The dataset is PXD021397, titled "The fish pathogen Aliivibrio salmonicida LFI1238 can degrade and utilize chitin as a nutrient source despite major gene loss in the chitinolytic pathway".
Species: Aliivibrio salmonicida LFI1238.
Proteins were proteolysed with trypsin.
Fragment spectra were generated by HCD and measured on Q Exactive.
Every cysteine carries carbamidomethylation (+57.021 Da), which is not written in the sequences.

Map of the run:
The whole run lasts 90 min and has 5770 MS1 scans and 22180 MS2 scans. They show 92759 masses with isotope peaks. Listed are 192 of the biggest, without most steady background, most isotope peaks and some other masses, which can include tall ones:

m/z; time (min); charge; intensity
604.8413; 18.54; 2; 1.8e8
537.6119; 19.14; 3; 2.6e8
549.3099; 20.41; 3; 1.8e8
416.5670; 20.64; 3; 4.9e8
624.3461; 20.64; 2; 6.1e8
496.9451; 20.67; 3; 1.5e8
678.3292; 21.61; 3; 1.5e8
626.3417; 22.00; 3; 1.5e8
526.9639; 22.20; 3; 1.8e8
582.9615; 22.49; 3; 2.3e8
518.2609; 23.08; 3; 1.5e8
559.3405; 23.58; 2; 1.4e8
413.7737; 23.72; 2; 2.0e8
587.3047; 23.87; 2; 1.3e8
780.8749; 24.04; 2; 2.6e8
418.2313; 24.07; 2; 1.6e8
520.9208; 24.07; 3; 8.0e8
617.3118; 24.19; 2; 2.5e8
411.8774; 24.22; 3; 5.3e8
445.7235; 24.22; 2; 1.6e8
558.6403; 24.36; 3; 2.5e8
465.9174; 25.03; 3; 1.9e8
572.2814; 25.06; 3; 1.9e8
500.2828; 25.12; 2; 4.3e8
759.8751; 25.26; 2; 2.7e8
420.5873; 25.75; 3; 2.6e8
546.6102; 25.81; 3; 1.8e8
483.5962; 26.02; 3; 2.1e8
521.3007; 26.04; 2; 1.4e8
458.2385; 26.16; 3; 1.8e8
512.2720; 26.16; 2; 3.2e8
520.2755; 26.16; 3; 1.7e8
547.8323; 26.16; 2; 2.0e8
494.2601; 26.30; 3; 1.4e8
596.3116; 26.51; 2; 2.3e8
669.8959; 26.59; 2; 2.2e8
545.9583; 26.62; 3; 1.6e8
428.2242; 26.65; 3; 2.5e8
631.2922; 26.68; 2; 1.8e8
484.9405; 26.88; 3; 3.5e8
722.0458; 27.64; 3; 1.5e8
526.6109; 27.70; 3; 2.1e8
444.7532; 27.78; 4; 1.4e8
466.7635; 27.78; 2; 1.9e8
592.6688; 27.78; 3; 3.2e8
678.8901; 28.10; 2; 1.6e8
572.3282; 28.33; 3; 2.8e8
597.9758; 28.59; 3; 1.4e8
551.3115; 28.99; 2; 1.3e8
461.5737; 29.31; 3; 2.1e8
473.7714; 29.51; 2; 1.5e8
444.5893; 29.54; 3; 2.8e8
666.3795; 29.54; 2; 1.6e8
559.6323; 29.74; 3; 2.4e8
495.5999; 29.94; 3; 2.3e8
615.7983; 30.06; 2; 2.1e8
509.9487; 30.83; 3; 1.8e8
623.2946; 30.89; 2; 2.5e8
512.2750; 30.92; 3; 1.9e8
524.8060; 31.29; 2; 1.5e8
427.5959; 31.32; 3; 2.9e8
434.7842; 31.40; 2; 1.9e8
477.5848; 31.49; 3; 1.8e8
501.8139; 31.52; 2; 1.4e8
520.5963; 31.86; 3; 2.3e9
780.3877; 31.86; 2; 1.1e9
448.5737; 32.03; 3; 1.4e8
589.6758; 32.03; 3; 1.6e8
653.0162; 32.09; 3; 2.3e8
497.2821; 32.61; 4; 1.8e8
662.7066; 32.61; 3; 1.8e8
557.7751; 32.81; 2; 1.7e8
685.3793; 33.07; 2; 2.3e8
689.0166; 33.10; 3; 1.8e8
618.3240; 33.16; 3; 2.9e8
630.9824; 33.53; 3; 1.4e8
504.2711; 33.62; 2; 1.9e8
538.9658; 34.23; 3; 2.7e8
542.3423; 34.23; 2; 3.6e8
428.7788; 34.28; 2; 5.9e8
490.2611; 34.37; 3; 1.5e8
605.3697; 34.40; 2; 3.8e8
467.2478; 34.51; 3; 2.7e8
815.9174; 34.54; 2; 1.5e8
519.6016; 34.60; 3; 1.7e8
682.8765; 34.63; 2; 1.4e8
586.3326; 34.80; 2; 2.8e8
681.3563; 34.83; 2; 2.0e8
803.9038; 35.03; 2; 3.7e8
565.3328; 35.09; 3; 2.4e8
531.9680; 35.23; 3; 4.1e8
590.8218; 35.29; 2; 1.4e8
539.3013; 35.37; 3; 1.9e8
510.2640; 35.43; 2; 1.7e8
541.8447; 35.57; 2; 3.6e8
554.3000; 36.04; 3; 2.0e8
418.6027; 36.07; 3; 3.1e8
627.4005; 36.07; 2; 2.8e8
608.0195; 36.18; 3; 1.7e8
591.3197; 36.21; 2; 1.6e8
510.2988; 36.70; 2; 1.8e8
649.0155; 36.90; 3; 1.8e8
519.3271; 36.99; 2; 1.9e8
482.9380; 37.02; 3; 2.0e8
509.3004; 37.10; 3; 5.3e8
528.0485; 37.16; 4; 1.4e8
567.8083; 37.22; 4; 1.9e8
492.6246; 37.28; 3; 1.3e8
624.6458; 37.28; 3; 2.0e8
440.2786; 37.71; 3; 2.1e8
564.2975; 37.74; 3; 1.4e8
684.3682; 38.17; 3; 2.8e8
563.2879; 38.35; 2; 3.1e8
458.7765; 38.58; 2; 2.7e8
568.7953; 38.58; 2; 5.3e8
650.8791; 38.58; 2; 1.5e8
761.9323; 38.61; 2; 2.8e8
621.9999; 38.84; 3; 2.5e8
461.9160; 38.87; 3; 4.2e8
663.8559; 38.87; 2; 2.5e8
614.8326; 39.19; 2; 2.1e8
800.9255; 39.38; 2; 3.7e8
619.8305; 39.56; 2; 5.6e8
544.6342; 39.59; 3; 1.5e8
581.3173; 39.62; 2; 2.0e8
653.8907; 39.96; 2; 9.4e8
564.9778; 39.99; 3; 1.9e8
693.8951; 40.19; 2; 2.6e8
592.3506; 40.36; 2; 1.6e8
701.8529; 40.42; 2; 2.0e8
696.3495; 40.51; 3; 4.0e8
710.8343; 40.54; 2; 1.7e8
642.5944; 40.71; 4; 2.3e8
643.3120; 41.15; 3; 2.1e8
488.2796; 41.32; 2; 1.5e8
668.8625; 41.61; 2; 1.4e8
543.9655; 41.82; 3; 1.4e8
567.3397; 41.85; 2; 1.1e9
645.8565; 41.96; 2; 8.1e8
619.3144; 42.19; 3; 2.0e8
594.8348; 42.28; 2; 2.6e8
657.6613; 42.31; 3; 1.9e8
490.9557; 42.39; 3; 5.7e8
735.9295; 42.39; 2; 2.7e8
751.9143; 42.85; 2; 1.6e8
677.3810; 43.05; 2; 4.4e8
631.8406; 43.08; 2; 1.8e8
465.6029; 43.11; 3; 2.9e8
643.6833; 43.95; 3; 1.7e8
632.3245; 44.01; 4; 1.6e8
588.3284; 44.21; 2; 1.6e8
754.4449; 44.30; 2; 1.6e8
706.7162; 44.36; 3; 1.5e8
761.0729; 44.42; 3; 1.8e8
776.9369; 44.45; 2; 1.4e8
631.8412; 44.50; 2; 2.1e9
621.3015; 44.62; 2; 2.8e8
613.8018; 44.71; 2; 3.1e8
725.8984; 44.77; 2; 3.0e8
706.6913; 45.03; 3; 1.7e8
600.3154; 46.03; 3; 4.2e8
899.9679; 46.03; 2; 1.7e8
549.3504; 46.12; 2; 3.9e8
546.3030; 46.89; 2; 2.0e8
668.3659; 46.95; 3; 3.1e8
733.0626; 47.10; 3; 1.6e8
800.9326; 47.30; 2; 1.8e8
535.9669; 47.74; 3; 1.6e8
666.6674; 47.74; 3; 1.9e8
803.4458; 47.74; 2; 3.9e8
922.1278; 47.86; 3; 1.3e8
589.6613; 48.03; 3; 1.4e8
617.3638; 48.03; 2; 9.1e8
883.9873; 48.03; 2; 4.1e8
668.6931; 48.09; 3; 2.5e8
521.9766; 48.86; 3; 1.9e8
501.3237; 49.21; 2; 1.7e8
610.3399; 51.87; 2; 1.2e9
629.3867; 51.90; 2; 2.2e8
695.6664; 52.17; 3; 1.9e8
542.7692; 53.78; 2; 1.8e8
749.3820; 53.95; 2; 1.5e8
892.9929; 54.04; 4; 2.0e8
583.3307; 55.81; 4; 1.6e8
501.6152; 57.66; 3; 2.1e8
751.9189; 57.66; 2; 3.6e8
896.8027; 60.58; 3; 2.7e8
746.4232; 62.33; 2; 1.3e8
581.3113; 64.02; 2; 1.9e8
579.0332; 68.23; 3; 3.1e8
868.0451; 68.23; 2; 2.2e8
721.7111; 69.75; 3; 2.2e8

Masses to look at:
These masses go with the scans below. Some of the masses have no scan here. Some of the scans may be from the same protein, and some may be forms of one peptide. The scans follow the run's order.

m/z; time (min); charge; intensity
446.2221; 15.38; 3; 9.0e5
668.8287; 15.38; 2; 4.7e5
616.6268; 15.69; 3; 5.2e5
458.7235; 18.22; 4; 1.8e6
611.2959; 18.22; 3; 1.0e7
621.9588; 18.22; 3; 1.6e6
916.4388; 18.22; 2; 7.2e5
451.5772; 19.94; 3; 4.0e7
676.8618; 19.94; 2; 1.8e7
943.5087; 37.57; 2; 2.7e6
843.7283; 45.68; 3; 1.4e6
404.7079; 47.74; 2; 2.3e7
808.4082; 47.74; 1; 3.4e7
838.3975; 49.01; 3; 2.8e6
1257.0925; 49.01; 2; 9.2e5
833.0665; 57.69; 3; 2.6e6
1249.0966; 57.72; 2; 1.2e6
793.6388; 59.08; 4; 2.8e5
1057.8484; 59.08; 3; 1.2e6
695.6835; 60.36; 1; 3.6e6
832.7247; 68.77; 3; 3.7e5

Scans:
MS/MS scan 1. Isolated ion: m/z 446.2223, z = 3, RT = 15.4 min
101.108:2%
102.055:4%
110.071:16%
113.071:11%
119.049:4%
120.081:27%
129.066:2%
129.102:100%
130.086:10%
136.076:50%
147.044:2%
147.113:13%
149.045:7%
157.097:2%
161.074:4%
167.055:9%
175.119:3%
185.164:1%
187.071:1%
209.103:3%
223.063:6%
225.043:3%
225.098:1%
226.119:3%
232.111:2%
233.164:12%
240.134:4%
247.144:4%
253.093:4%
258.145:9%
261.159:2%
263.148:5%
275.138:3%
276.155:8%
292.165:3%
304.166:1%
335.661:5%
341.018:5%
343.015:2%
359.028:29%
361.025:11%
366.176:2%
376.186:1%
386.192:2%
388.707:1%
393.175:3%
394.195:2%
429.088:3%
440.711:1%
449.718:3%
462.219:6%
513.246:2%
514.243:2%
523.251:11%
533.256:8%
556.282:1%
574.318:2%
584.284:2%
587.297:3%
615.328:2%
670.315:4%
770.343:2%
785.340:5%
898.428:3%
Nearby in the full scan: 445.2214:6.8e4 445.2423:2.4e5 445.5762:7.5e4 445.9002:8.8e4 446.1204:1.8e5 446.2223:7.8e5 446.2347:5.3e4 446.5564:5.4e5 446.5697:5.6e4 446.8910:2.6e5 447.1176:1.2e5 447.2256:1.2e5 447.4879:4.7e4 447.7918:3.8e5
Fragment matches: 147.113 [y(1)] | 276.155 [y(2)] | 462.219 [y(4)] | 533.256 [y(5)] | 670.315 [y(6)] | 335.661 [y(6)^2] | 785.340 [y(7)] | 393.175 [y(7)^2] | 898.428 [y(8)] | 449.718 [y(8)^2] | 523.251 [y(9)^2] | 587.297 [y(10)^2] | 292.165 [b(2)] | 129.102 [y(1)-H2O] | 130.086 [y(1)-NH3] | 258.145 [y(2)-H2O] | 440.711 [y(8)-H2O^2] | 514.243 [y(9)-H2O^2] | 275.138 [b(2)-NH3] | 394.195 [b(6)-NH3^2] | 129.066 [internal AG] | 187.071 [internal GE] | 209.103 [internal HA] | 225.098 [internal DH-CO] | 233.164 [internal FL-CO] | 253.093 [internal DH] | 261.159 [internal FL] | 366.176 [internal LDH] | 376.186 [internal FLD] | 513.246 [internal FLDH] | 101.108 [Imm-K] | 102.055 [Imm-E] | 110.071 [Imm-H] | 120.081 [Imm-F] | 136.076 [Imm-Y]
Best match: YKFLDHAGEEK, probability 0.99
Protein: DNA-binding protein (VSAL_I2145, B6EIG2)

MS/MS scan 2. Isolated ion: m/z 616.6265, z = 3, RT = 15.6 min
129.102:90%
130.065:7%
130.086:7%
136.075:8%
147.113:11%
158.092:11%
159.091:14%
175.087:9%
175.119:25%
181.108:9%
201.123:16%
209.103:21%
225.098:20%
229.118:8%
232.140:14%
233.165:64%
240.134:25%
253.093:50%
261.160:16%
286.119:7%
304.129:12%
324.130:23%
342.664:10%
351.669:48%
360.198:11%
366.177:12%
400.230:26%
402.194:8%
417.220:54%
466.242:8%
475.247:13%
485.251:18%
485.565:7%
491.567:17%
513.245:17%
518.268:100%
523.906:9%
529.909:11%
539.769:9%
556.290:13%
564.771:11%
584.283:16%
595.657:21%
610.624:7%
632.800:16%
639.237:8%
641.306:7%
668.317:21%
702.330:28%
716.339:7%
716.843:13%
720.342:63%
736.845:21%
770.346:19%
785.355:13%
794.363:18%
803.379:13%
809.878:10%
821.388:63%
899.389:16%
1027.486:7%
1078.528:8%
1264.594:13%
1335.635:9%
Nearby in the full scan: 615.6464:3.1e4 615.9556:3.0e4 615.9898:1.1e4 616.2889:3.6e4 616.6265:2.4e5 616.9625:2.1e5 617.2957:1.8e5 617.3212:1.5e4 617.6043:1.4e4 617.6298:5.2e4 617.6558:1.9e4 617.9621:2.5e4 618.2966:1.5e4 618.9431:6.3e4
Fragment matches: 175.119 [y(1)] | 232.140 [y(2)] | 360.198 [y(3)] | 417.220 [y(4)] | 518.268 [y(5)] | 720.342 [y(6)] | 821.388 [y(7)] | 475.247 [y(8)^2] | 1078.528 [y(9)] | 539.769 [y(9)^2] | 1264.594 [y(11)] | 632.800 [y(11)^2] | 1335.635 [y(12)] | 668.317 [y(12)^2] | 736.845 [y(13)^2] | 491.567 [y(13)^3] | 794.363 [y(14)^2] | 529.909 [y(14)^3] | 261.160 [b(2)] | 513.245 [b(4)] | 584.283 [b(5)] | 641.306 [b(6)] | 770.346 [b(7)] | 899.389 [b(8)] | 1027.486 [b(9)] | 564.771 [b(10)^2] | 158.092 [y(1)-NH3] | 702.330 [y(6)-H2O] | 351.669 [y(6)-H2O^2] | 803.379 [y(7)-H2O] | 402.194 [y(7)-H2O^2] | 466.242 [y(8)-H2O^2] | 785.355 [y(14)-H2O^2] | 233.165 [a(2)] | 485.251 [a(4)] | 556.290 [a(5)] | 610.624 [p-H2O^3] | 181.108 [internal HA-CO] | 201.123 [internal LD-CO] | 209.103 [internal HA] | 225.098 [internal DH-CO] | 229.118 [internal LD] | 253.093 [internal DH] | 286.119 [internal TW[+15.9949]-H2O] | 304.129 [internal TW[+15.9949]] | 324.130 [internal DHA] | 366.177 [internal LDH] | 159.091 [Imm-W]
Best match: FLDHAGEEKTW[+15.9949]TGQGR, probability 0.90
Protein: DNA-binding protein (VSAL_I2145, B6EIG2)

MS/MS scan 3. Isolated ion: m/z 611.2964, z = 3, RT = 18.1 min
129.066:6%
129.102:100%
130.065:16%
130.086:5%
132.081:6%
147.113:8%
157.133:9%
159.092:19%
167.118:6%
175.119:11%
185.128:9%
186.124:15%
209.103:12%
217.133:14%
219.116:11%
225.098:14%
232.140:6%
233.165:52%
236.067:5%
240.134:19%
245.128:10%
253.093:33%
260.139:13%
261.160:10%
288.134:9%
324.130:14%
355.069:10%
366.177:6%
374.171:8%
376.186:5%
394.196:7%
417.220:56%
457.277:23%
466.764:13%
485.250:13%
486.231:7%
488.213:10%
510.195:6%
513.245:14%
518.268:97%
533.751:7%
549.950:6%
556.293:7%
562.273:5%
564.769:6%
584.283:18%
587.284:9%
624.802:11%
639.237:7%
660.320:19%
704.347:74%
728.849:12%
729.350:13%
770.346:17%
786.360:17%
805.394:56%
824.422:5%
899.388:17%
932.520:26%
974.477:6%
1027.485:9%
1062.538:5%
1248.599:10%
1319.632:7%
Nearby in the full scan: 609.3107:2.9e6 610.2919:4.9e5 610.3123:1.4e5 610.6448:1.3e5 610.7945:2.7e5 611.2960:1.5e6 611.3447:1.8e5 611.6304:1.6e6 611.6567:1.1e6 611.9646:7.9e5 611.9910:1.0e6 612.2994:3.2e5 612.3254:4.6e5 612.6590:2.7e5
Relative to scan 2, this peptide measures about 15.99 Da lighter. The peaks in common include scan 2's b(7), b(8), b(9), b(10)^2, y(1), y(2), y(4) and y(5). Shifted by that mass, divided by the ion's charge: scan 2's y(6) to 704.347, y(7) to 805.394, y(9) to 1062.538, y(11) to 1248.599, y(11)^2 to 624.802.
Fragment matches: 175.119 [y(1)] | 232.140 [y(2)] | 417.220 [y(4)] | 518.268 [y(5)] | 704.347 [y(6)] | 805.394 [y(7)] | 1062.538 [y(9)] | 1248.599 [y(11)] | 624.802 [y(11)^2] | 1319.632 [y(12)] | 660.320 [y(12)^2] | 728.849 [y(13)^2] | 786.360 [y(14)^2] | 562.273 [y(15)^3] | 261.160 [b(2)] | 376.186 [b(3)] | 513.245 [b(4)] | 584.283 [b(5)] | 770.346 [b(7)] | 899.388 [b(8)] | 1027.485 [b(9)] | 564.769 [b(10)^2] | 394.196 [y(7)-H2O^2] | 587.284 [y(10)-H2O^2] | 233.165 [a(2)] | 485.250 [a(4)] | 129.066 [internal AG] | 209.103 [internal HA] | 225.098 [internal DH-CO] | 253.093 [internal DH] | 260.139 [internal TW-CO] | 288.134 [internal TW] | 324.130 [internal DHA] | 366.177 [internal LDH] | 159.092 [Imm-W] | 729.350 [y(13)^2 iso1]
Best match: FLDHAGEEKTWTGQGR, probability 0.99
Protein: DNA-binding protein (VSAL_I2145, B6EIG2)

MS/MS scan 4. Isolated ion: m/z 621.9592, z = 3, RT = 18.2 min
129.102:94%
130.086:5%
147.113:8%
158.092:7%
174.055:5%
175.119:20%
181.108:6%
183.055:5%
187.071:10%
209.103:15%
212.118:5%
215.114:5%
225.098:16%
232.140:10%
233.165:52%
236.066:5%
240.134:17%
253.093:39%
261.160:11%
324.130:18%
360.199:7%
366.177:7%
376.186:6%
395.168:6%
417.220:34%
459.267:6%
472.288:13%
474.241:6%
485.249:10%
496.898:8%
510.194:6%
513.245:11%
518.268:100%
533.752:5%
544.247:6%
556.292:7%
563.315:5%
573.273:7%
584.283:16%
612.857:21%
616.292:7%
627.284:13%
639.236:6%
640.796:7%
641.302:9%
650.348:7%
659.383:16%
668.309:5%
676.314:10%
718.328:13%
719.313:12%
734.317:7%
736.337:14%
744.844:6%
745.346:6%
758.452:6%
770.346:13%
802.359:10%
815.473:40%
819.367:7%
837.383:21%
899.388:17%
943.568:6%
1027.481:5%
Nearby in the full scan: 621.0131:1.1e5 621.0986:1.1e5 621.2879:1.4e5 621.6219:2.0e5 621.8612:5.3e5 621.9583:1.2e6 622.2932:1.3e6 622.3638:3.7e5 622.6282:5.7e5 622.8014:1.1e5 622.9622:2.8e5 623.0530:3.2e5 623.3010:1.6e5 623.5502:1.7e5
Against scan 3, the neutral mass is about 31.99 Da heavier. Shared peaks include scan 3's b(5), b(7), b(8), b(9), y(1), y(2), y(4) and y(5). Shifted by that mass, divided by the ion's charge: that scan's y(6) to 736.337, y(7) to 837.383, y(11)^2 to 640.796, y(12)^2 to 676.314, y(13)^2 to 744.844.
Fragment matches: 175.119 [y(1)] | 232.140 [y(2)] | 360.199 [y(3)] | 417.220 [y(4)] | 518.268 [y(5)] | 736.337 [y(6)] | 837.383 [y(7)] | 640.796 [y(11)^2] | 676.314 [y(12)^2] | 744.844 [y(13)^2] | 496.898 [y(13)^3] | 802.359 [y(14)^2] | 261.160 [b(2)] | 376.186 [b(3)] | 513.245 [b(4)] | 584.283 [b(5)] | 641.302 [b(6)] | 770.346 [b(7)] | 899.388 [b(8)] | 1027.481 [b(9)] | 158.092 [y(1)-NH3] | 215.114 [y(2)-NH3] | 718.328 [y(6)-H2O] | 719.313 [y(6)-NH3] | 819.367 [y(7)-H2O] | 474.241 [y(8)-H2O^2] | 233.165 [a(2)] | 485.249 [a(4)] | 181.108 [internal HA-CO] | 187.071 [internal GE] | 209.103 [internal HA] | 225.098 [internal DH-CO] | 253.093 [internal DH] | 324.130 [internal DHA] | 366.177 [internal LDH] | 395.168 [internal HAGE] | 745.346 [y(13)^2 iso1]
Best match: FLDHAGEEKTW[+31.9898]TGQGR, probability 0.90
Protein: DNA-binding protein (VSAL_I2145, B6EIG2)

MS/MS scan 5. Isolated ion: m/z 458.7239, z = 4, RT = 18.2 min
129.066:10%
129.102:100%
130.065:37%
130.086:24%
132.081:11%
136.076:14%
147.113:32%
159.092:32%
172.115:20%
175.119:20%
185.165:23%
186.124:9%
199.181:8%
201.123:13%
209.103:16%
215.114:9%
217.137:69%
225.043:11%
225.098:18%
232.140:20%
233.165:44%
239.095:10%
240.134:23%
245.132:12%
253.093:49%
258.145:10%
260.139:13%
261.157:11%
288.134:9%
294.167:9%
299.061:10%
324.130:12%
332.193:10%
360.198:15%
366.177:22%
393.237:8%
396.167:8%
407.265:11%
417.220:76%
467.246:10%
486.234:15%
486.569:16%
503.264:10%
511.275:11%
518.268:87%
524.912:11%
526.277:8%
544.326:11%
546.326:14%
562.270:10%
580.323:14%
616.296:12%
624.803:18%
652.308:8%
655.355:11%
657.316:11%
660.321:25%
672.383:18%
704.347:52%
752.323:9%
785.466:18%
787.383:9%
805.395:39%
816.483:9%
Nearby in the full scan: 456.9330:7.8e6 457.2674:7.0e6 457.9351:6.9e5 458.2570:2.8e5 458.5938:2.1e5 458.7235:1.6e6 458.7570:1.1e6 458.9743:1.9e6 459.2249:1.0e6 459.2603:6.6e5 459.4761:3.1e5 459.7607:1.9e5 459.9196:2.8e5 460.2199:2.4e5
Same neutral mass as scan 3, in a different charge state and at about the same time. Recurring here: scan 3's y(2), y(4), y(5), y(6), y(7), y(11)^2, y(12)^2 and y(15)^3.
Fragment matches: 175.119 [y(1)] | 232.140 [y(2)] | 360.198 [y(3)] | 417.220 [y(4)] | 518.268 [y(5)] | 704.347 [y(6)] | 805.395 [y(7)] | 467.246 [y(8)^2] | 624.803 [y(11)^2] | 660.321 [y(12)^2] | 486.234 [y(13)^3] | 562.270 [y(15)^3] | 261.157 [b(2)] | 215.114 [y(2)-NH3] | 787.383 [y(7)-H2O] | 233.165 [a(2)] | 324.130 [internal DHA] | 366.177 [internal LDH] | 159.092 [Imm-W] | 486.569 [y(13)^3 iso1]
Best match: FLDHAGEEKTWTGQGR, probability 0.99
Protein: DNA-binding protein (VSAL_I2145, B6EIG2)

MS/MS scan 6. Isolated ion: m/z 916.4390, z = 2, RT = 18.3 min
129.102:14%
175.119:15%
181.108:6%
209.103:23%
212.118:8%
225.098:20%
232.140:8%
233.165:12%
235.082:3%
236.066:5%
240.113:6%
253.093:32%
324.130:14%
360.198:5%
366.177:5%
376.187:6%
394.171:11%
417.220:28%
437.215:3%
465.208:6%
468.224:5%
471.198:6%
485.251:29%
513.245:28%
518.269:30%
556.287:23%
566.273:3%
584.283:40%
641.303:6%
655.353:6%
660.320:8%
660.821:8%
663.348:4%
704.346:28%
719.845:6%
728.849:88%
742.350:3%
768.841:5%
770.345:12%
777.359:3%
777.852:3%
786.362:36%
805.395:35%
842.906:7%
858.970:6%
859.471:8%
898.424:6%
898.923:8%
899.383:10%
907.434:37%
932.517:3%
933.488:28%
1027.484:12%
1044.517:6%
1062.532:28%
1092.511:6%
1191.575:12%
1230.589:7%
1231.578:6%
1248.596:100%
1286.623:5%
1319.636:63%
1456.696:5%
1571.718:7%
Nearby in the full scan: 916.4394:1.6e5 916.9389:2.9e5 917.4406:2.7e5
Same neutral mass as scan 5, in a different charge state and at about the same time. Recurring here: that scan's y(1), y(2), y(3), y(4), y(5), y(6), y(7) and y(12)^2.
Fragment matches: 175.119 [y(1)] | 232.140 [y(2)] | 360.198 [y(3)] | 417.220 [y(4)] | 518.269 [y(5)] | 704.346 [y(6)] | 805.395 [y(7)] | 933.488 [y(8)] | 1062.532 [y(9)] | 1191.575 [y(10)] | 1248.596 [y(11)] | 1319.636 [y(12)] | 660.320 [y(12)^2] | 1456.696 [y(13)] | 728.849 [y(13)^2] | 1571.718 [y(14)] | 786.362 [y(14)^2] | 842.906 [y(15)^2] | 376.187 [b(3)] | 513.245 [b(4)] | 584.283 [b(5)] | 641.303 [b(6)] | 770.345 [b(7)] | 899.383 [b(8)] | 1027.484 [b(9)] | 1044.517 [y(9)-H2O] | 1230.589 [y(11)-H2O] | 1231.578 [y(11)-NH3] | 719.845 [y(13)-H2O^2] | 777.359 [y(14)-H2O^2] | 777.852 [y(14)-NH3^2] | 566.273 [b(5)-H2O] | 233.165 [a(2)] | 485.251 [a(4)] | 556.287 [a(5)] | 742.350 [a(7)] | 907.434 [p-H2O^2] | 181.108 [internal HA-CO] | 209.103 [internal HA] | 225.098 [internal DH-CO] | 253.093 [internal DH] | 324.130 [internal DHA] | 366.177 [internal LDH] | 437.215 [internal LDHA] | 660.821 [y(12)^2 iso1]
Best match: FLDHAGEEKTWTGQGR, probability 0.99
Protein: DNA-binding protein (VSAL_I2145, B6EIG2)

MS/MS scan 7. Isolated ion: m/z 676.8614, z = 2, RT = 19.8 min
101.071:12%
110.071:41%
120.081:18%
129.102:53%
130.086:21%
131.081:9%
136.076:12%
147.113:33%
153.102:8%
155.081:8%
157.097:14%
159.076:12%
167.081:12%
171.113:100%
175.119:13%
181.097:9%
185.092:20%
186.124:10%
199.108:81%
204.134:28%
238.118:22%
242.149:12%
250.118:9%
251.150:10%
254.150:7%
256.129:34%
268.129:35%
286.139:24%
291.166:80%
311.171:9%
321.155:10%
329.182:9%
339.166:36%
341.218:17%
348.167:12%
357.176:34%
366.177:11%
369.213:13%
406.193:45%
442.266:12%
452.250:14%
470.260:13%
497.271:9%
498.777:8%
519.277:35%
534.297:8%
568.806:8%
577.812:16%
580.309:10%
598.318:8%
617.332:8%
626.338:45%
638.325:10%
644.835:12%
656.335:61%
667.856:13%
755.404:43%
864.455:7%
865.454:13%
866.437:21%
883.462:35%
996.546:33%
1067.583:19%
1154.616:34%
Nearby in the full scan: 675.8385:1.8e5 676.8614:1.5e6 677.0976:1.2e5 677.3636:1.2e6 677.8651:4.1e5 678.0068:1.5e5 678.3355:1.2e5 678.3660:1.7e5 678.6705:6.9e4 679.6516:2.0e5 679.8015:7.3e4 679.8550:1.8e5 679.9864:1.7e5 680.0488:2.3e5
Fragment matches: 147.113 [y(1)] | 204.134 [y(2)] | 291.166 [y(3)] | 406.193 [y(4)] | 519.277 [y(5)] | 656.335 [y(6)] | 755.404 [y(7)] | 883.462 [y(8)] | 996.546 [y(9)] | 498.777 [y(9)^2] | 1067.583 [y(10)] | 534.297 [y(10)^2] | 1154.616 [y(11)] | 577.812 [y(11)^2] | 626.338 [y(12)^2] | 199.108 [b(2)] | 286.139 [b(3)] | 357.176 [b(4)] | 470.260 [b(5)] | 598.318 [b(6)] | 129.102 [y(1)-H2O] | 130.086 [y(1)-NH3] | 186.124 [y(2)-H2O] | 638.325 [y(6)-H2O] | 865.454 [y(8)-H2O] | 866.437 [y(8)-NH3] | 568.806 [y(11)-H2O^2] | 617.332 [y(12)-H2O^2] | 181.097 [b(2)-H2O] | 268.129 [b(3)-H2O] | 339.166 [b(4)-H2O] | 452.250 [b(5)-H2O] | 580.309 [b(6)-H2O] | 171.113 [a(2)] | 329.182 [a(4)] | 442.266 [a(5)] | 667.856 [p-H2O^2] | 131.081 [internal SA-CO] | 157.097 [internal PS-CO] | 159.076 [internal SA] | 167.081 [internal PS-H2O] | 185.092 [internal PS] | 238.118 [internal PSA-H2O] | 242.149 [internal LQ] | 251.150 [internal HL] | 256.129 [internal PSA] | 341.218 [internal LQV] | 366.177 [internal HLD] | 369.213 [internal PSAL] | 497.271 [internal PSALQ] | 101.071 [Imm-Q] | 110.071 [Imm-H]
Best match: TPSALQVHLDSGK, probability 0.99
Protein: DNA-binding protein (VSAL_I2145, B6EIG2)

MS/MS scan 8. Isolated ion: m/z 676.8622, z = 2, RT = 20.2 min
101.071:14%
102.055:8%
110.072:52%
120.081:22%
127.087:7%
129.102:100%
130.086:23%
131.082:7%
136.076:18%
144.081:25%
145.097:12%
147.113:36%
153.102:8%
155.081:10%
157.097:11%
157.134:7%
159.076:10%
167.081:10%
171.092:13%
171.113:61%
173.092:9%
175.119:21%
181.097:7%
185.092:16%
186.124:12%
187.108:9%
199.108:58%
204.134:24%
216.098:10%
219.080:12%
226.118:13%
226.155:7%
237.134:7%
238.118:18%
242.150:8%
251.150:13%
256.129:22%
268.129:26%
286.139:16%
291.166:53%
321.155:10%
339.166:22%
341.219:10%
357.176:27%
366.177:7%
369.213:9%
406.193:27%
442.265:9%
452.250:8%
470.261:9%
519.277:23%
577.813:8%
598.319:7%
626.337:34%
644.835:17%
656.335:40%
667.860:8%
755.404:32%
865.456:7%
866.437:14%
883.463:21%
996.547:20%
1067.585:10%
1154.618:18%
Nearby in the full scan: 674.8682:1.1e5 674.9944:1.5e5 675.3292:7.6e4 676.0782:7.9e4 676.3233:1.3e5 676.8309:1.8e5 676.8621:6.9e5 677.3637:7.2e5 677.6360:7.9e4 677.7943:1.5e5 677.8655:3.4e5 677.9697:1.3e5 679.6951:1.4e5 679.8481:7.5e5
Same precursor as scan 7 and at about the same time. Shared peaks include that scan's y(6), y(7), y(8), y(9), y(10), y(11), y(11)^2 and y(12)^2.
Fragment matches: 147.113 [y(1)] | 204.134 [y(2)] | 291.166 [y(3)] | 406.193 [y(4)] | 519.277 [y(5)] | 656.335 [y(6)] | 755.404 [y(7)] | 883.463 [y(8)] | 996.547 [y(9)] | 1067.585 [y(10)] | 1154.618 [y(11)] | 577.813 [y(11)^2] | 626.337 [y(12)^2] | 199.108 [b(2)] | 286.139 [b(3)] | 357.176 [b(4)] | 470.261 [b(5)] | 598.319 [b(6)] | 129.102 [y(1)-H2O] | 130.086 [y(1)-NH3] | 186.124 [y(2)-H2O] | 187.108 [y(2)-NH3] | 865.456 [y(8)-H2O] | 866.437 [y(8)-NH3] | 181.097 [b(2)-H2O] | 268.129 [b(3)-H2O] | 339.166 [b(4)-H2O] | 452.250 [b(5)-H2O] | 171.113 [a(2)] | 442.265 [a(5)] | 667.860 [p-H2O^2] | 131.082 [internal SA-CO] | 157.097 [internal PS-CO] | 159.076 [internal SA] | 167.081 [internal PS-H2O] | 185.092 [internal PS] | 237.134 [internal VH] | 238.118 [internal PSA-H2O] | 242.150 [internal LQ] | 251.150 [internal HL] | 256.129 [internal PSA] | 341.219 [internal LQV] | 366.177 [internal HLD] | 369.213 [internal PSAL] | 101.071 [Imm-Q] | 110.072 [Imm-H]
Best match: TPSALQVHLDSGK, probability 0.99
Protein: DNA-binding protein (VSAL_I2145, B6EIG2)

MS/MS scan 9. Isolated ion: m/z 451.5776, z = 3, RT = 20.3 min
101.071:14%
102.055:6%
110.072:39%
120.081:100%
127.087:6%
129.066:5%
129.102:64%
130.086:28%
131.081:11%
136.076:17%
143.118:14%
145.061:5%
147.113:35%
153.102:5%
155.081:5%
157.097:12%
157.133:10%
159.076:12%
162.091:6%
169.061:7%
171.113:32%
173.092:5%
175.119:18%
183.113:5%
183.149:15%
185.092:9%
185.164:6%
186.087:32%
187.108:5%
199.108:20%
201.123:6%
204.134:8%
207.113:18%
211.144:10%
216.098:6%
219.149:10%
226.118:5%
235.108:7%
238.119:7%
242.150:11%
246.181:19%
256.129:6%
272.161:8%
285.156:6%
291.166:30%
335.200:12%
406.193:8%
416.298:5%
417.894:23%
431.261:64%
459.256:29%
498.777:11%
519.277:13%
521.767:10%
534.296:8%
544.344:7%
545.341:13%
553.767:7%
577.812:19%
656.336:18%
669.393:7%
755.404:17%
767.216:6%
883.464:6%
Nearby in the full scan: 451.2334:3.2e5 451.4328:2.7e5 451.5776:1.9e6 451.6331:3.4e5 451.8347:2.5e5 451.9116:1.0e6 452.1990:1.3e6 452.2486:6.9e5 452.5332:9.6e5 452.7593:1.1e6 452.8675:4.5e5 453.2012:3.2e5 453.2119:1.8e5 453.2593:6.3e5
The same neutral mass as scan 8, at another charge and at about the same time. Recurring here: scan 8's y(2), y(3), y(4), y(5), y(6), y(7), y(8) and y(11)^2.
Fragment matches: 147.113 [y(1)] | 204.134 [y(2)] | 291.166 [y(3)] | 406.193 [y(4)] | 519.277 [y(5)] | 656.336 [y(6)] | 755.404 [y(7)] | 883.464 [y(8)] | 498.777 [y(9)^2] | 534.296 [y(10)^2] | 577.812 [y(11)^2] | 417.894 [y(12)^3] | 199.108 [b(2)] | 129.102 [y(1)-H2O] | 130.086 [y(1)-NH3] | 187.108 [y(2)-NH3] | 171.113 [a(2)] | 238.119 [internal PSA-H2O] | 256.129 [internal PSA] | 272.161 [internal SAL] | 101.071 [Imm-Q] | 110.072 [Imm-H]
Best match: TPSALQVHLDSGK, probability 0.99
Protein: DNA-binding protein (VSAL_I2145, B6EIG2)

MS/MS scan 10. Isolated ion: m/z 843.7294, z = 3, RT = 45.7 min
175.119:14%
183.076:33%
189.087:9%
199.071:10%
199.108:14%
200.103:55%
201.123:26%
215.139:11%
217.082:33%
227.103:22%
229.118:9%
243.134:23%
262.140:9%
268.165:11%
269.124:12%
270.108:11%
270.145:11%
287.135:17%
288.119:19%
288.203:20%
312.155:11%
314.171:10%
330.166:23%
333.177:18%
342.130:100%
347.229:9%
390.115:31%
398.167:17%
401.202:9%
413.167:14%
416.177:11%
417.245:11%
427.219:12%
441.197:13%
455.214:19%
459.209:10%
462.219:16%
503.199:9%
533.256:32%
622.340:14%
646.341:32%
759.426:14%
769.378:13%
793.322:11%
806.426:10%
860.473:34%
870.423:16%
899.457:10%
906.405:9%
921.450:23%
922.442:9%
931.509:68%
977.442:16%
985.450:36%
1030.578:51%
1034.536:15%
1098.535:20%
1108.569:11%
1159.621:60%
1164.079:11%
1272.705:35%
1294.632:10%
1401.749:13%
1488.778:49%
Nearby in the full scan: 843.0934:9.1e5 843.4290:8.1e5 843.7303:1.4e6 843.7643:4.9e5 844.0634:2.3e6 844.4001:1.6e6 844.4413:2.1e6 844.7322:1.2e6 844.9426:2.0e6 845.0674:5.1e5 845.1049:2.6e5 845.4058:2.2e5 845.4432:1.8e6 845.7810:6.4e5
Fragment matches: 347.229 [y(3)] | 622.340 [y(6)] | 769.378 [y(7)] | 870.423 [y(8)] | 985.450 [y(9)] | 1098.535 [y(10)] | 793.322 [b(7)] | 906.405 [b(8)] | 977.442 [b(9)] | 806.426 [y(8)-CH4SO] | 921.450 [y(9)-CH4SO] | 1034.536 [y(10)-CH4SO] | 390.115 [b(3)-NH3] | 503.199 [b(4)-NH3]
Best match: QMM[+15.9949]IESGIAPEDLLDTM[+15.9949]SSTTVK, probability 0.55; else QM[+15.9949]MIESGIAPEDLLDTM[+15.9949]SSTTVK, probability 0.35
The peaks do not settle the modification site.
Protein: DNA-binding protein (VSAL_I2145, B6EIG2)

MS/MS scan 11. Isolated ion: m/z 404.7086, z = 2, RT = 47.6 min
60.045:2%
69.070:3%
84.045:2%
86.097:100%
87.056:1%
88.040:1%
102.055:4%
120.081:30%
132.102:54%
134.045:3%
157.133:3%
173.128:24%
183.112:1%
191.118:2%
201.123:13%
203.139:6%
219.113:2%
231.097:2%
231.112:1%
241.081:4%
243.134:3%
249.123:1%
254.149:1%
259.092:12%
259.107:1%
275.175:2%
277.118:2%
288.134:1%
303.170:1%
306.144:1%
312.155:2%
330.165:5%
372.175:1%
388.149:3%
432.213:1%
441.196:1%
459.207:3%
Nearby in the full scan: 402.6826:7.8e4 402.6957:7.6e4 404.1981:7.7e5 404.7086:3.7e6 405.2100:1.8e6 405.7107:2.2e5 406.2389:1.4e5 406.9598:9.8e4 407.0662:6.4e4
Fragment matches: 132.102 [y(1)] | 203.139 [y(2)] | 201.123 [b(2)] | 330.165 [b(3)] | 459.207 [b(4)] | 183.112 [b(2)-H2O] | 312.155 [b(3)-H2O] | 441.196 [b(4)-H2O] | 60.045 [a(1)] | 173.128 [a(2)] | 191.118 [internal FA-CO] | 219.113 [internal FA] | 231.097 [internal EE-CO] | 241.081 [internal EE-H2O] | 243.134 [internal LE] | 249.123 [internal EF-CO] | 259.092 [internal EE] | 259.107 [internal EF-H2O] | 277.118 [internal EF] | 372.175 [internal LEE] | 84.045 [Imm-E-H2O] | 86.097 [Imm-L/I] | 102.055 [Imm-E] | 120.081 [Imm-F]
Best match: SLEEFAI, probability 0.99
Protein: DNA-binding protein (VSAL_I2145, B6EIG2)

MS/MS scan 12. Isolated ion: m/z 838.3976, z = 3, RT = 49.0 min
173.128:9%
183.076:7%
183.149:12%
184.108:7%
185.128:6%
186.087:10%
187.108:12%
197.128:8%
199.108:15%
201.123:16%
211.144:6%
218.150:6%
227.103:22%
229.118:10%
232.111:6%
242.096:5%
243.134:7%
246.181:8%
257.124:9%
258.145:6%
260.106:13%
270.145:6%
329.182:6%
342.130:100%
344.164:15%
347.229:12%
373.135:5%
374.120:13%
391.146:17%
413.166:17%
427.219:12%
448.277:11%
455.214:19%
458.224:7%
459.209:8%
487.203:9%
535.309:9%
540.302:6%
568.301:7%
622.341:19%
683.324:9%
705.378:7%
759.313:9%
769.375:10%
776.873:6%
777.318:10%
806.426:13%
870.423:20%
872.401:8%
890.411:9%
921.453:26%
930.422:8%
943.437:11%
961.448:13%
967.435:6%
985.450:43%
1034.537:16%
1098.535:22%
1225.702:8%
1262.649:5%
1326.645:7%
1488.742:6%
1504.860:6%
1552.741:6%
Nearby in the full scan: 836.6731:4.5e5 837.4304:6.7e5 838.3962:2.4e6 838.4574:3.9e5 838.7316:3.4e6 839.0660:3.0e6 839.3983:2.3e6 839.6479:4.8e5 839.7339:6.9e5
Fragment matches: 246.181 [y(2)] | 347.229 [y(3)] | 448.277 [y(4)] | 535.309 [y(5)] | 622.341 [y(6)] | 769.375 [y(7)] | 870.423 [y(8)] | 985.450 [y(9)] | 1098.535 [y(10)] | 1326.645 [y(12)] | 1552.741 [y(14)] | 776.873 [y(14)^2] | 260.106 [b(2)] | 391.146 [b(3)] | 890.411 [b(8)] | 961.448 [b(9)] | 705.378 [y(7)-CH4SO] | 806.426 [y(8)-CH4SO] | 921.453 [y(9)-CH4SO] | 967.435 [y(9)-H2O] | 1034.537 [y(10)-CH4SO] | 1262.649 [y(12)-CH4SO] | 1488.742 [y(14)-CH4SO] | 242.096 [b(2)-H2O] | 373.135 [b(3)-H2O] | 374.120 [b(3)-NH3] | 487.203 [b(4)-NH3] | 759.313 [b(7)-H2O] | 872.401 [b(8)-H2O] | 943.437 [b(9)-H2O] | 232.111 [a(2)] | 258.145 [internal SGI] | 329.182 [internal SGIA] | 342.130 [internal PED] | 413.166 [internal APED] | 455.214 [internal PEDL] | 568.301 [internal PEDLL] | 683.324 [internal PEDLLD]
Best match: QMMIESGIAPEDLLDTM[+15.9949]SSTTVK, probability 0.99
Protein: DNA-binding protein (VSAL_I2145, B6EIG2)

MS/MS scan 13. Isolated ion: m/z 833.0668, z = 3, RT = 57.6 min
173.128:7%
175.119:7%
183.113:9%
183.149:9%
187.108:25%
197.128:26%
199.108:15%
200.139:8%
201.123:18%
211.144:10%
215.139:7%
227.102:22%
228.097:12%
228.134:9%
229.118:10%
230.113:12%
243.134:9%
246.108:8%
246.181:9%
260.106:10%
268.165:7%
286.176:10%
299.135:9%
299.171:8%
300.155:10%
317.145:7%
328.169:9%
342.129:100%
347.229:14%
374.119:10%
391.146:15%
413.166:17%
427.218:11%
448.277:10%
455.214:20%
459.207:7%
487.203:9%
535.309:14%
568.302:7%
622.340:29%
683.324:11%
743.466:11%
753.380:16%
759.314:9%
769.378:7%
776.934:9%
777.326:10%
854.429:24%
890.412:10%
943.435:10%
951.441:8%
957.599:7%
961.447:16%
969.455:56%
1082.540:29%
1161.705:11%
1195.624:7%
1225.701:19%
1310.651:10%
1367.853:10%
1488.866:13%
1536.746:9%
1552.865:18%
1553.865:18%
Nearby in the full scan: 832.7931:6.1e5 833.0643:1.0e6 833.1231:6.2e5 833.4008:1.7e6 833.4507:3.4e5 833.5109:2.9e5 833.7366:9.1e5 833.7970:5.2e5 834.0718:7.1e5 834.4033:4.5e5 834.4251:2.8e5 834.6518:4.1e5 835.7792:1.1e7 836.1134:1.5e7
Compared with scan 12, this peptide measures about 15.99 Da lighter. Shared peaks include scan 12's b(3), b(8), b(9), y(2), y(3), y(4), y(5) and y(6). Shifted by that mass: that scan's y(7) to 753.380, y(8) to 854.429, y(9) to 969.455, y(10) to 1082.540, y(12) to 1310.651.
Fragment matches: 246.181 [y(2)] | 347.229 [y(3)] | 448.277 [y(4)] | 535.309 [y(5)] | 622.340 [y(6)] | 753.380 [y(7)] | 854.429 [y(8)] | 969.455 [y(9)] | 1082.540 [y(10)] | 1195.624 [y(11)] | 1310.651 [y(12)] | 1536.746 [y(14)] | 260.106 [b(2)] | 391.146 [b(3)] | 777.326 [b(7)] | 890.412 [b(8)] | 961.447 [b(9)] | 951.441 [y(9)-H2O] | 374.119 [b(3)-NH3] | 487.203 [b(4)-NH3] | 759.314 [b(7)-H2O] | 943.435 [b(9)-H2O] | 342.129 [internal PED] | 413.166 [internal APED] | 455.214 [internal PEDL] | 683.324 [internal PEDLLD]
Best match: QMMIESGIAPEDLLDTMSSTTVK, probability 0.99
Protein: DNA-binding protein (VSAL_I2145, B6EIG2)

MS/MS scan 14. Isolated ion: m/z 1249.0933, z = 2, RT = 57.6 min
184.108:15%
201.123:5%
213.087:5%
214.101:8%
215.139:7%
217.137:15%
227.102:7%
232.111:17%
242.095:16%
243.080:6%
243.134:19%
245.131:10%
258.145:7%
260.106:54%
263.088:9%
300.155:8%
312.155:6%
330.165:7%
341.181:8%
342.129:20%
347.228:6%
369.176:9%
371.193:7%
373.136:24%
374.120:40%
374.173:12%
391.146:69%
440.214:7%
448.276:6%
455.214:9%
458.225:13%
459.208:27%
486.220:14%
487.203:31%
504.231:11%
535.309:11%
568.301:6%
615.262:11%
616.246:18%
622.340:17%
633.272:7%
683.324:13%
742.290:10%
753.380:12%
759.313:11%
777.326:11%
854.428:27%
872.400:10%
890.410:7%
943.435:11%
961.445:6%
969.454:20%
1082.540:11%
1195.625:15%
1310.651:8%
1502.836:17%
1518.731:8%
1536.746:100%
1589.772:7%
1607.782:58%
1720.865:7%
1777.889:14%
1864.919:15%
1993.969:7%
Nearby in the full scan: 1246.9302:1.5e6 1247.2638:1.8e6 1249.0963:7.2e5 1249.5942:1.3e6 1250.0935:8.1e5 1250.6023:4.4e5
Same neutral mass as scan 13, at another charge and at about the same time. Shared peaks include that scan's y(6), y(7), y(8), y(9), y(10), y(11), y(12) and y(14).
Fragment matches: 347.228 [y(3)] | 448.276 [y(4)] | 535.309 [y(5)] | 622.340 [y(6)] | 753.380 [y(7)] | 854.428 [y(8)] | 969.454 [y(9)] | 1082.540 [y(10)] | 1195.625 [y(11)] | 1310.651 [y(12)] | 1536.746 [y(14)] | 1607.782 [y(15)] | 1720.865 [y(16)] | 1777.889 [y(17)] | 1864.919 [y(18)] | 1993.969 [y(19)] | 260.106 [b(2)] | 391.146 [b(3)] | 504.231 [b(4)] | 633.272 [b(5)] | 777.326 [b(7)] | 890.410 [b(8)] | 961.445 [b(9)] | 1518.731 [y(14)-H2O] | 1589.772 [y(15)-H2O] | 242.095 [b(2)-H2O] | 243.080 [b(2)-NH3] | 373.136 [b(3)-H2O] | 374.120 [b(3)-NH3] | 486.220 [b(4)-H2O] | 487.203 [b(4)-NH3] | 615.262 [b(5)-H2O] | 616.246 [b(5)-NH3] | 759.313 [b(7)-H2O] | 872.400 [b(8)-H2O] | 943.435 [b(9)-H2O] | 232.111 [a(2)] | 201.123 [internal TV] | 215.139 [internal IE-CO] | 217.137 [internal MI-CO] | 227.102 [internal PE] | 243.134 [internal IE] | 245.131 [internal MI] | 258.145 [internal SGI] | 263.088 [internal MM] | 312.155 [internal IES-H2O] | 330.165 [internal IES] | 342.129 [internal PED] | 374.173 [internal MIE] | 455.214 [internal PEDL] | 568.301 [internal PEDLL] | 683.324 [internal PEDLLD]
Best match: QMMIESGIAPEDLLDTMSSTTVK, probability 0.99
Protein: DNA-binding protein (VSAL_I2145, B6EIG2)

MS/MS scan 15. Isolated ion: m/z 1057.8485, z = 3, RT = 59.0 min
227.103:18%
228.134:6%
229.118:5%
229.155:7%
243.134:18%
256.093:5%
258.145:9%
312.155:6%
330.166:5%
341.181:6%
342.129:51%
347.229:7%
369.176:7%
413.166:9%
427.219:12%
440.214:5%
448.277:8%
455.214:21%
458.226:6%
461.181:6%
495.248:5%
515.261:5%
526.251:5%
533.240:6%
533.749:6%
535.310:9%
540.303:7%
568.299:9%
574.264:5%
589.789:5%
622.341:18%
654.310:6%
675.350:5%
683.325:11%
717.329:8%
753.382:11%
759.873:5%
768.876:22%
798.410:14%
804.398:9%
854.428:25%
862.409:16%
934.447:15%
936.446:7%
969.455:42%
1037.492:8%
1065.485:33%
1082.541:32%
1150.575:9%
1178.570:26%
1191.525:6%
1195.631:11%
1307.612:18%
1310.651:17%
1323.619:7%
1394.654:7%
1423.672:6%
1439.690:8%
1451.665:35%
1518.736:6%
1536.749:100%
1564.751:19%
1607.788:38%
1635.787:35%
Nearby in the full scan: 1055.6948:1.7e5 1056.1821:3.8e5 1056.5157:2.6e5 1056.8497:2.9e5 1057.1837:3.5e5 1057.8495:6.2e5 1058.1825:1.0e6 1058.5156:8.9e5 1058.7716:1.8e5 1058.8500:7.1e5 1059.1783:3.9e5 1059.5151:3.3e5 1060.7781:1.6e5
Against scan 13, the neutral mass is about 674.35 Da heavier. Shared peaks include scan 13's y(6), y(7), y(8), y(9), y(10), y(11), y(12) and y(14). Moved by the same mass: scan 13's b(2) to 934.447 (b(7) here), b(3) to 1065.485 (b(8) here), b(7) to 1451.665 (b(12) here), b(8) to 1564.751 (b(13) here), b(9) to 1635.787 (b(14) here).
Fragment matches: 347.229 [y(3)] | 448.277 [y(4)] | 535.310 [y(5)] | 622.341 [y(6)] | 753.382 [y(7)] | 854.428 [y(8)] | 969.455 [y(9)] | 1082.541 [y(10)] | 1195.631 [y(11)] | 1310.651 [y(12)] | 1439.690 [y(13)] | 1536.749 [y(14)] | 768.876 [y(14)^2] | 1607.788 [y(15)] | 804.398 [y(15)^2] | 243.134 [b(2)] | 675.350 [b(5)] | 934.447 [b(7)] | 1065.485 [b(8)] | 1178.570 [b(9)] | 589.789 [b(9)^2] | 1307.612 [b(10)] | 654.310 [b(10)^2] | 1394.654 [b(11)] | 1451.665 [b(12)] | 1564.751 [b(13)] | 1635.787 [b(14)] | 229.155 [y(2)-NH3] | 1518.736 [y(14)-H2O] | 759.873 [y(14)-H2O^2] | 717.329 [b(12)-H2O^2] | 1037.492 [a(8)] | 1150.575 [a(9)] | 1423.672 [a(12)] | 227.103 [internal PE] | 229.118 [internal DL] | 258.145 [internal SGI] | 312.155 [internal IES-H2O] | 330.166 [internal IES] | 342.129 [internal PED] | 413.166 [internal APED] | 455.214 [internal PEDL] | 568.299 [internal PEDLL] | 683.325 [internal PEDLLD]
Best match: LEEFRQMMIESGIAPEDLLDTMSSTTVK, probability 0.99
Protein: DNA-binding protein (VSAL_I2145, B6EIG2)

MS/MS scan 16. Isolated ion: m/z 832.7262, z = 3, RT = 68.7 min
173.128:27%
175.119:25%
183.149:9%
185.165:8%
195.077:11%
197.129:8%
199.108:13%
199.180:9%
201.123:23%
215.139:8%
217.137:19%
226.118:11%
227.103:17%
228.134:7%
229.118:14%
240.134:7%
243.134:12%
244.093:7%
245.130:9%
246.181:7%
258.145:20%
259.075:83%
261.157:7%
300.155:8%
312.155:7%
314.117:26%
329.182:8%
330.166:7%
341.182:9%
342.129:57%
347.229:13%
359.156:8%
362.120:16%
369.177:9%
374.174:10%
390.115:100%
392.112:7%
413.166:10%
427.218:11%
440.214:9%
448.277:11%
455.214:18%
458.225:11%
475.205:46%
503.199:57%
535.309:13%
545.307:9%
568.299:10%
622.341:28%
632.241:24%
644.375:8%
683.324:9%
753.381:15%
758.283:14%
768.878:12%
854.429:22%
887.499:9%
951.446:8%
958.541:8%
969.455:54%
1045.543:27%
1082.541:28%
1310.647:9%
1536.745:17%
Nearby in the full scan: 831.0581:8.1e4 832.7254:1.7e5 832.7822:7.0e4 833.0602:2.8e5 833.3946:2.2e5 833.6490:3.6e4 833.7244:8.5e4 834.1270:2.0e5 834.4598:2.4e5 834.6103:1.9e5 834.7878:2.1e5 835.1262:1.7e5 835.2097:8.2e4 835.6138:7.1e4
Relative to scan 12, this peptide measures about 17.01 Da lighter. Shared peaks include that scan's y(2), y(3), y(4), y(5) and y(6).
Fragment matches: 246.181 [y(2)] | 347.229 [y(3)] | 448.277 [y(4)] | 535.309 [y(5)] | 622.341 [y(6)] | 753.381 [y(7)] | 854.429 [y(8)] | 969.455 [y(9)] | 1082.541 [y(10)] | 1310.647 [y(12)] | 1536.745 [y(14)] | 768.878 [y(14)^2] | 259.075 [b(2)] | 390.115 [b(3)] | 503.199 [b(4)] | 632.241 [b(5)] | 951.446 [y(9)-H2O] | 195.077 [b(2)-CH4SO] | 758.283 [b(7)-H2O] | 362.120 [a(3)] | 475.205 [a(4)] | 173.128 [internal TV-CO] | 199.108 [internal PE-CO] | 201.123 [internal TV] | 215.139 [internal IE-CO] | 217.137 [internal MI-CO] | 227.103 [internal PE] | 229.118 [internal DL] | 240.134 [internal SGI-H2O] | 243.134 [internal IE] | 245.130 [internal MI] | 258.145 [internal SGI] | 312.155 [internal IES-H2O] | 329.182 [internal SGIA] | 330.166 [internal IES] | 342.129 [internal PED] | 374.174 [internal MIE] | 413.166 [internal APED] | 455.214 [internal PEDL] | 568.299 [internal PEDLL] | 683.324 [internal PEDLLD]
Best match: [-17.0265]-QM[+15.9949]MIESGIAPEDLLDTMSSTTVK, probability 0.95
Protein: DNA-binding protein (VSAL_I2145, B6EIG2)

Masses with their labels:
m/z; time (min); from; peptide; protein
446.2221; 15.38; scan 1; YKFLDHAGEEK; DNA-binding protein (B6EIG2)
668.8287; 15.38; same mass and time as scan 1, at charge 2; YKFLDHAGEEK; DNA-binding protein (B6EIG2)
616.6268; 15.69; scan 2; FLDHAGEEKTW[+15.9949]TGQGR; DNA-binding protein (B6EIG2)
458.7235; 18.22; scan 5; FLDHAGEEKTWTGQGR; DNA-binding protein (B6EIG2)
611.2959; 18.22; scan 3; FLDHAGEEKTWTGQGR; DNA-binding protein (B6EIG2)
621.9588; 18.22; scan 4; FLDHAGEEKTW[+31.9898]TGQGR; DNA-binding protein (B6EIG2)
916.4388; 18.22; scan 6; FLDHAGEEKTWTGQGR; DNA-binding protein (B6EIG2)
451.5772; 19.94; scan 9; TPSALQVHLDSGK; DNA-binding protein (B6EIG2)
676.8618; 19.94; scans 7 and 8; TPSALQVHLDSGK; DNA-binding protein (B6EIG2)
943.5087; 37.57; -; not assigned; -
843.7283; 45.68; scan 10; QMM[+15.9949]IESGIAPEDLLDTM[+15.9949]SSTTVK (site uncertain); DNA-binding protein (B6EIG2)
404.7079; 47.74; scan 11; SLEEFAI; DNA-binding protein (B6EIG2)
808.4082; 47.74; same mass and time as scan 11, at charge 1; SLEEFAI; DNA-binding protein (B6EIG2)
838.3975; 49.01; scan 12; QMMIESGIAPEDLLDTM[+15.9949]SSTTVK; DNA-binding protein (B6EIG2)
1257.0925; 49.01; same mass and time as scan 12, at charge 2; QMMIESGIAPEDLLDTM[+15.9949]SSTTVK; DNA-binding protein (B6EIG2)
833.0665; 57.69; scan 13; QMMIESGIAPEDLLDTMSSTTVK; DNA-binding protein (B6EIG2)
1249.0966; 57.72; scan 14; QMMIESGIAPEDLLDTMSSTTVK; DNA-binding protein (B6EIG2)
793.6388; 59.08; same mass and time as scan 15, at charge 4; LEEFRQMMIESGIAPEDLLDTMSSTTVK; DNA-binding protein (B6EIG2)
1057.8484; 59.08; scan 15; LEEFRQMMIESGIAPEDLLDTMSSTTVK; DNA-binding protein (B6EIG2)
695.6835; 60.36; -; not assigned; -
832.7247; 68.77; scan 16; [-17.0265]-QM[+15.9949]MIESGIAPEDLLDTMSSTTVK; DNA-binding protein (B6EIG2)

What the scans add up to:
- Scans 1, 2, 3, 4, 5, 6, 7, 8, 9, 10, 11, 12, 13, 14, 15 and 16: 6 peptides of DNA-binding protein (VSAL_I2145, B6EIG2). These scans cover residues 61-88 and 100-137 of its 137 residues.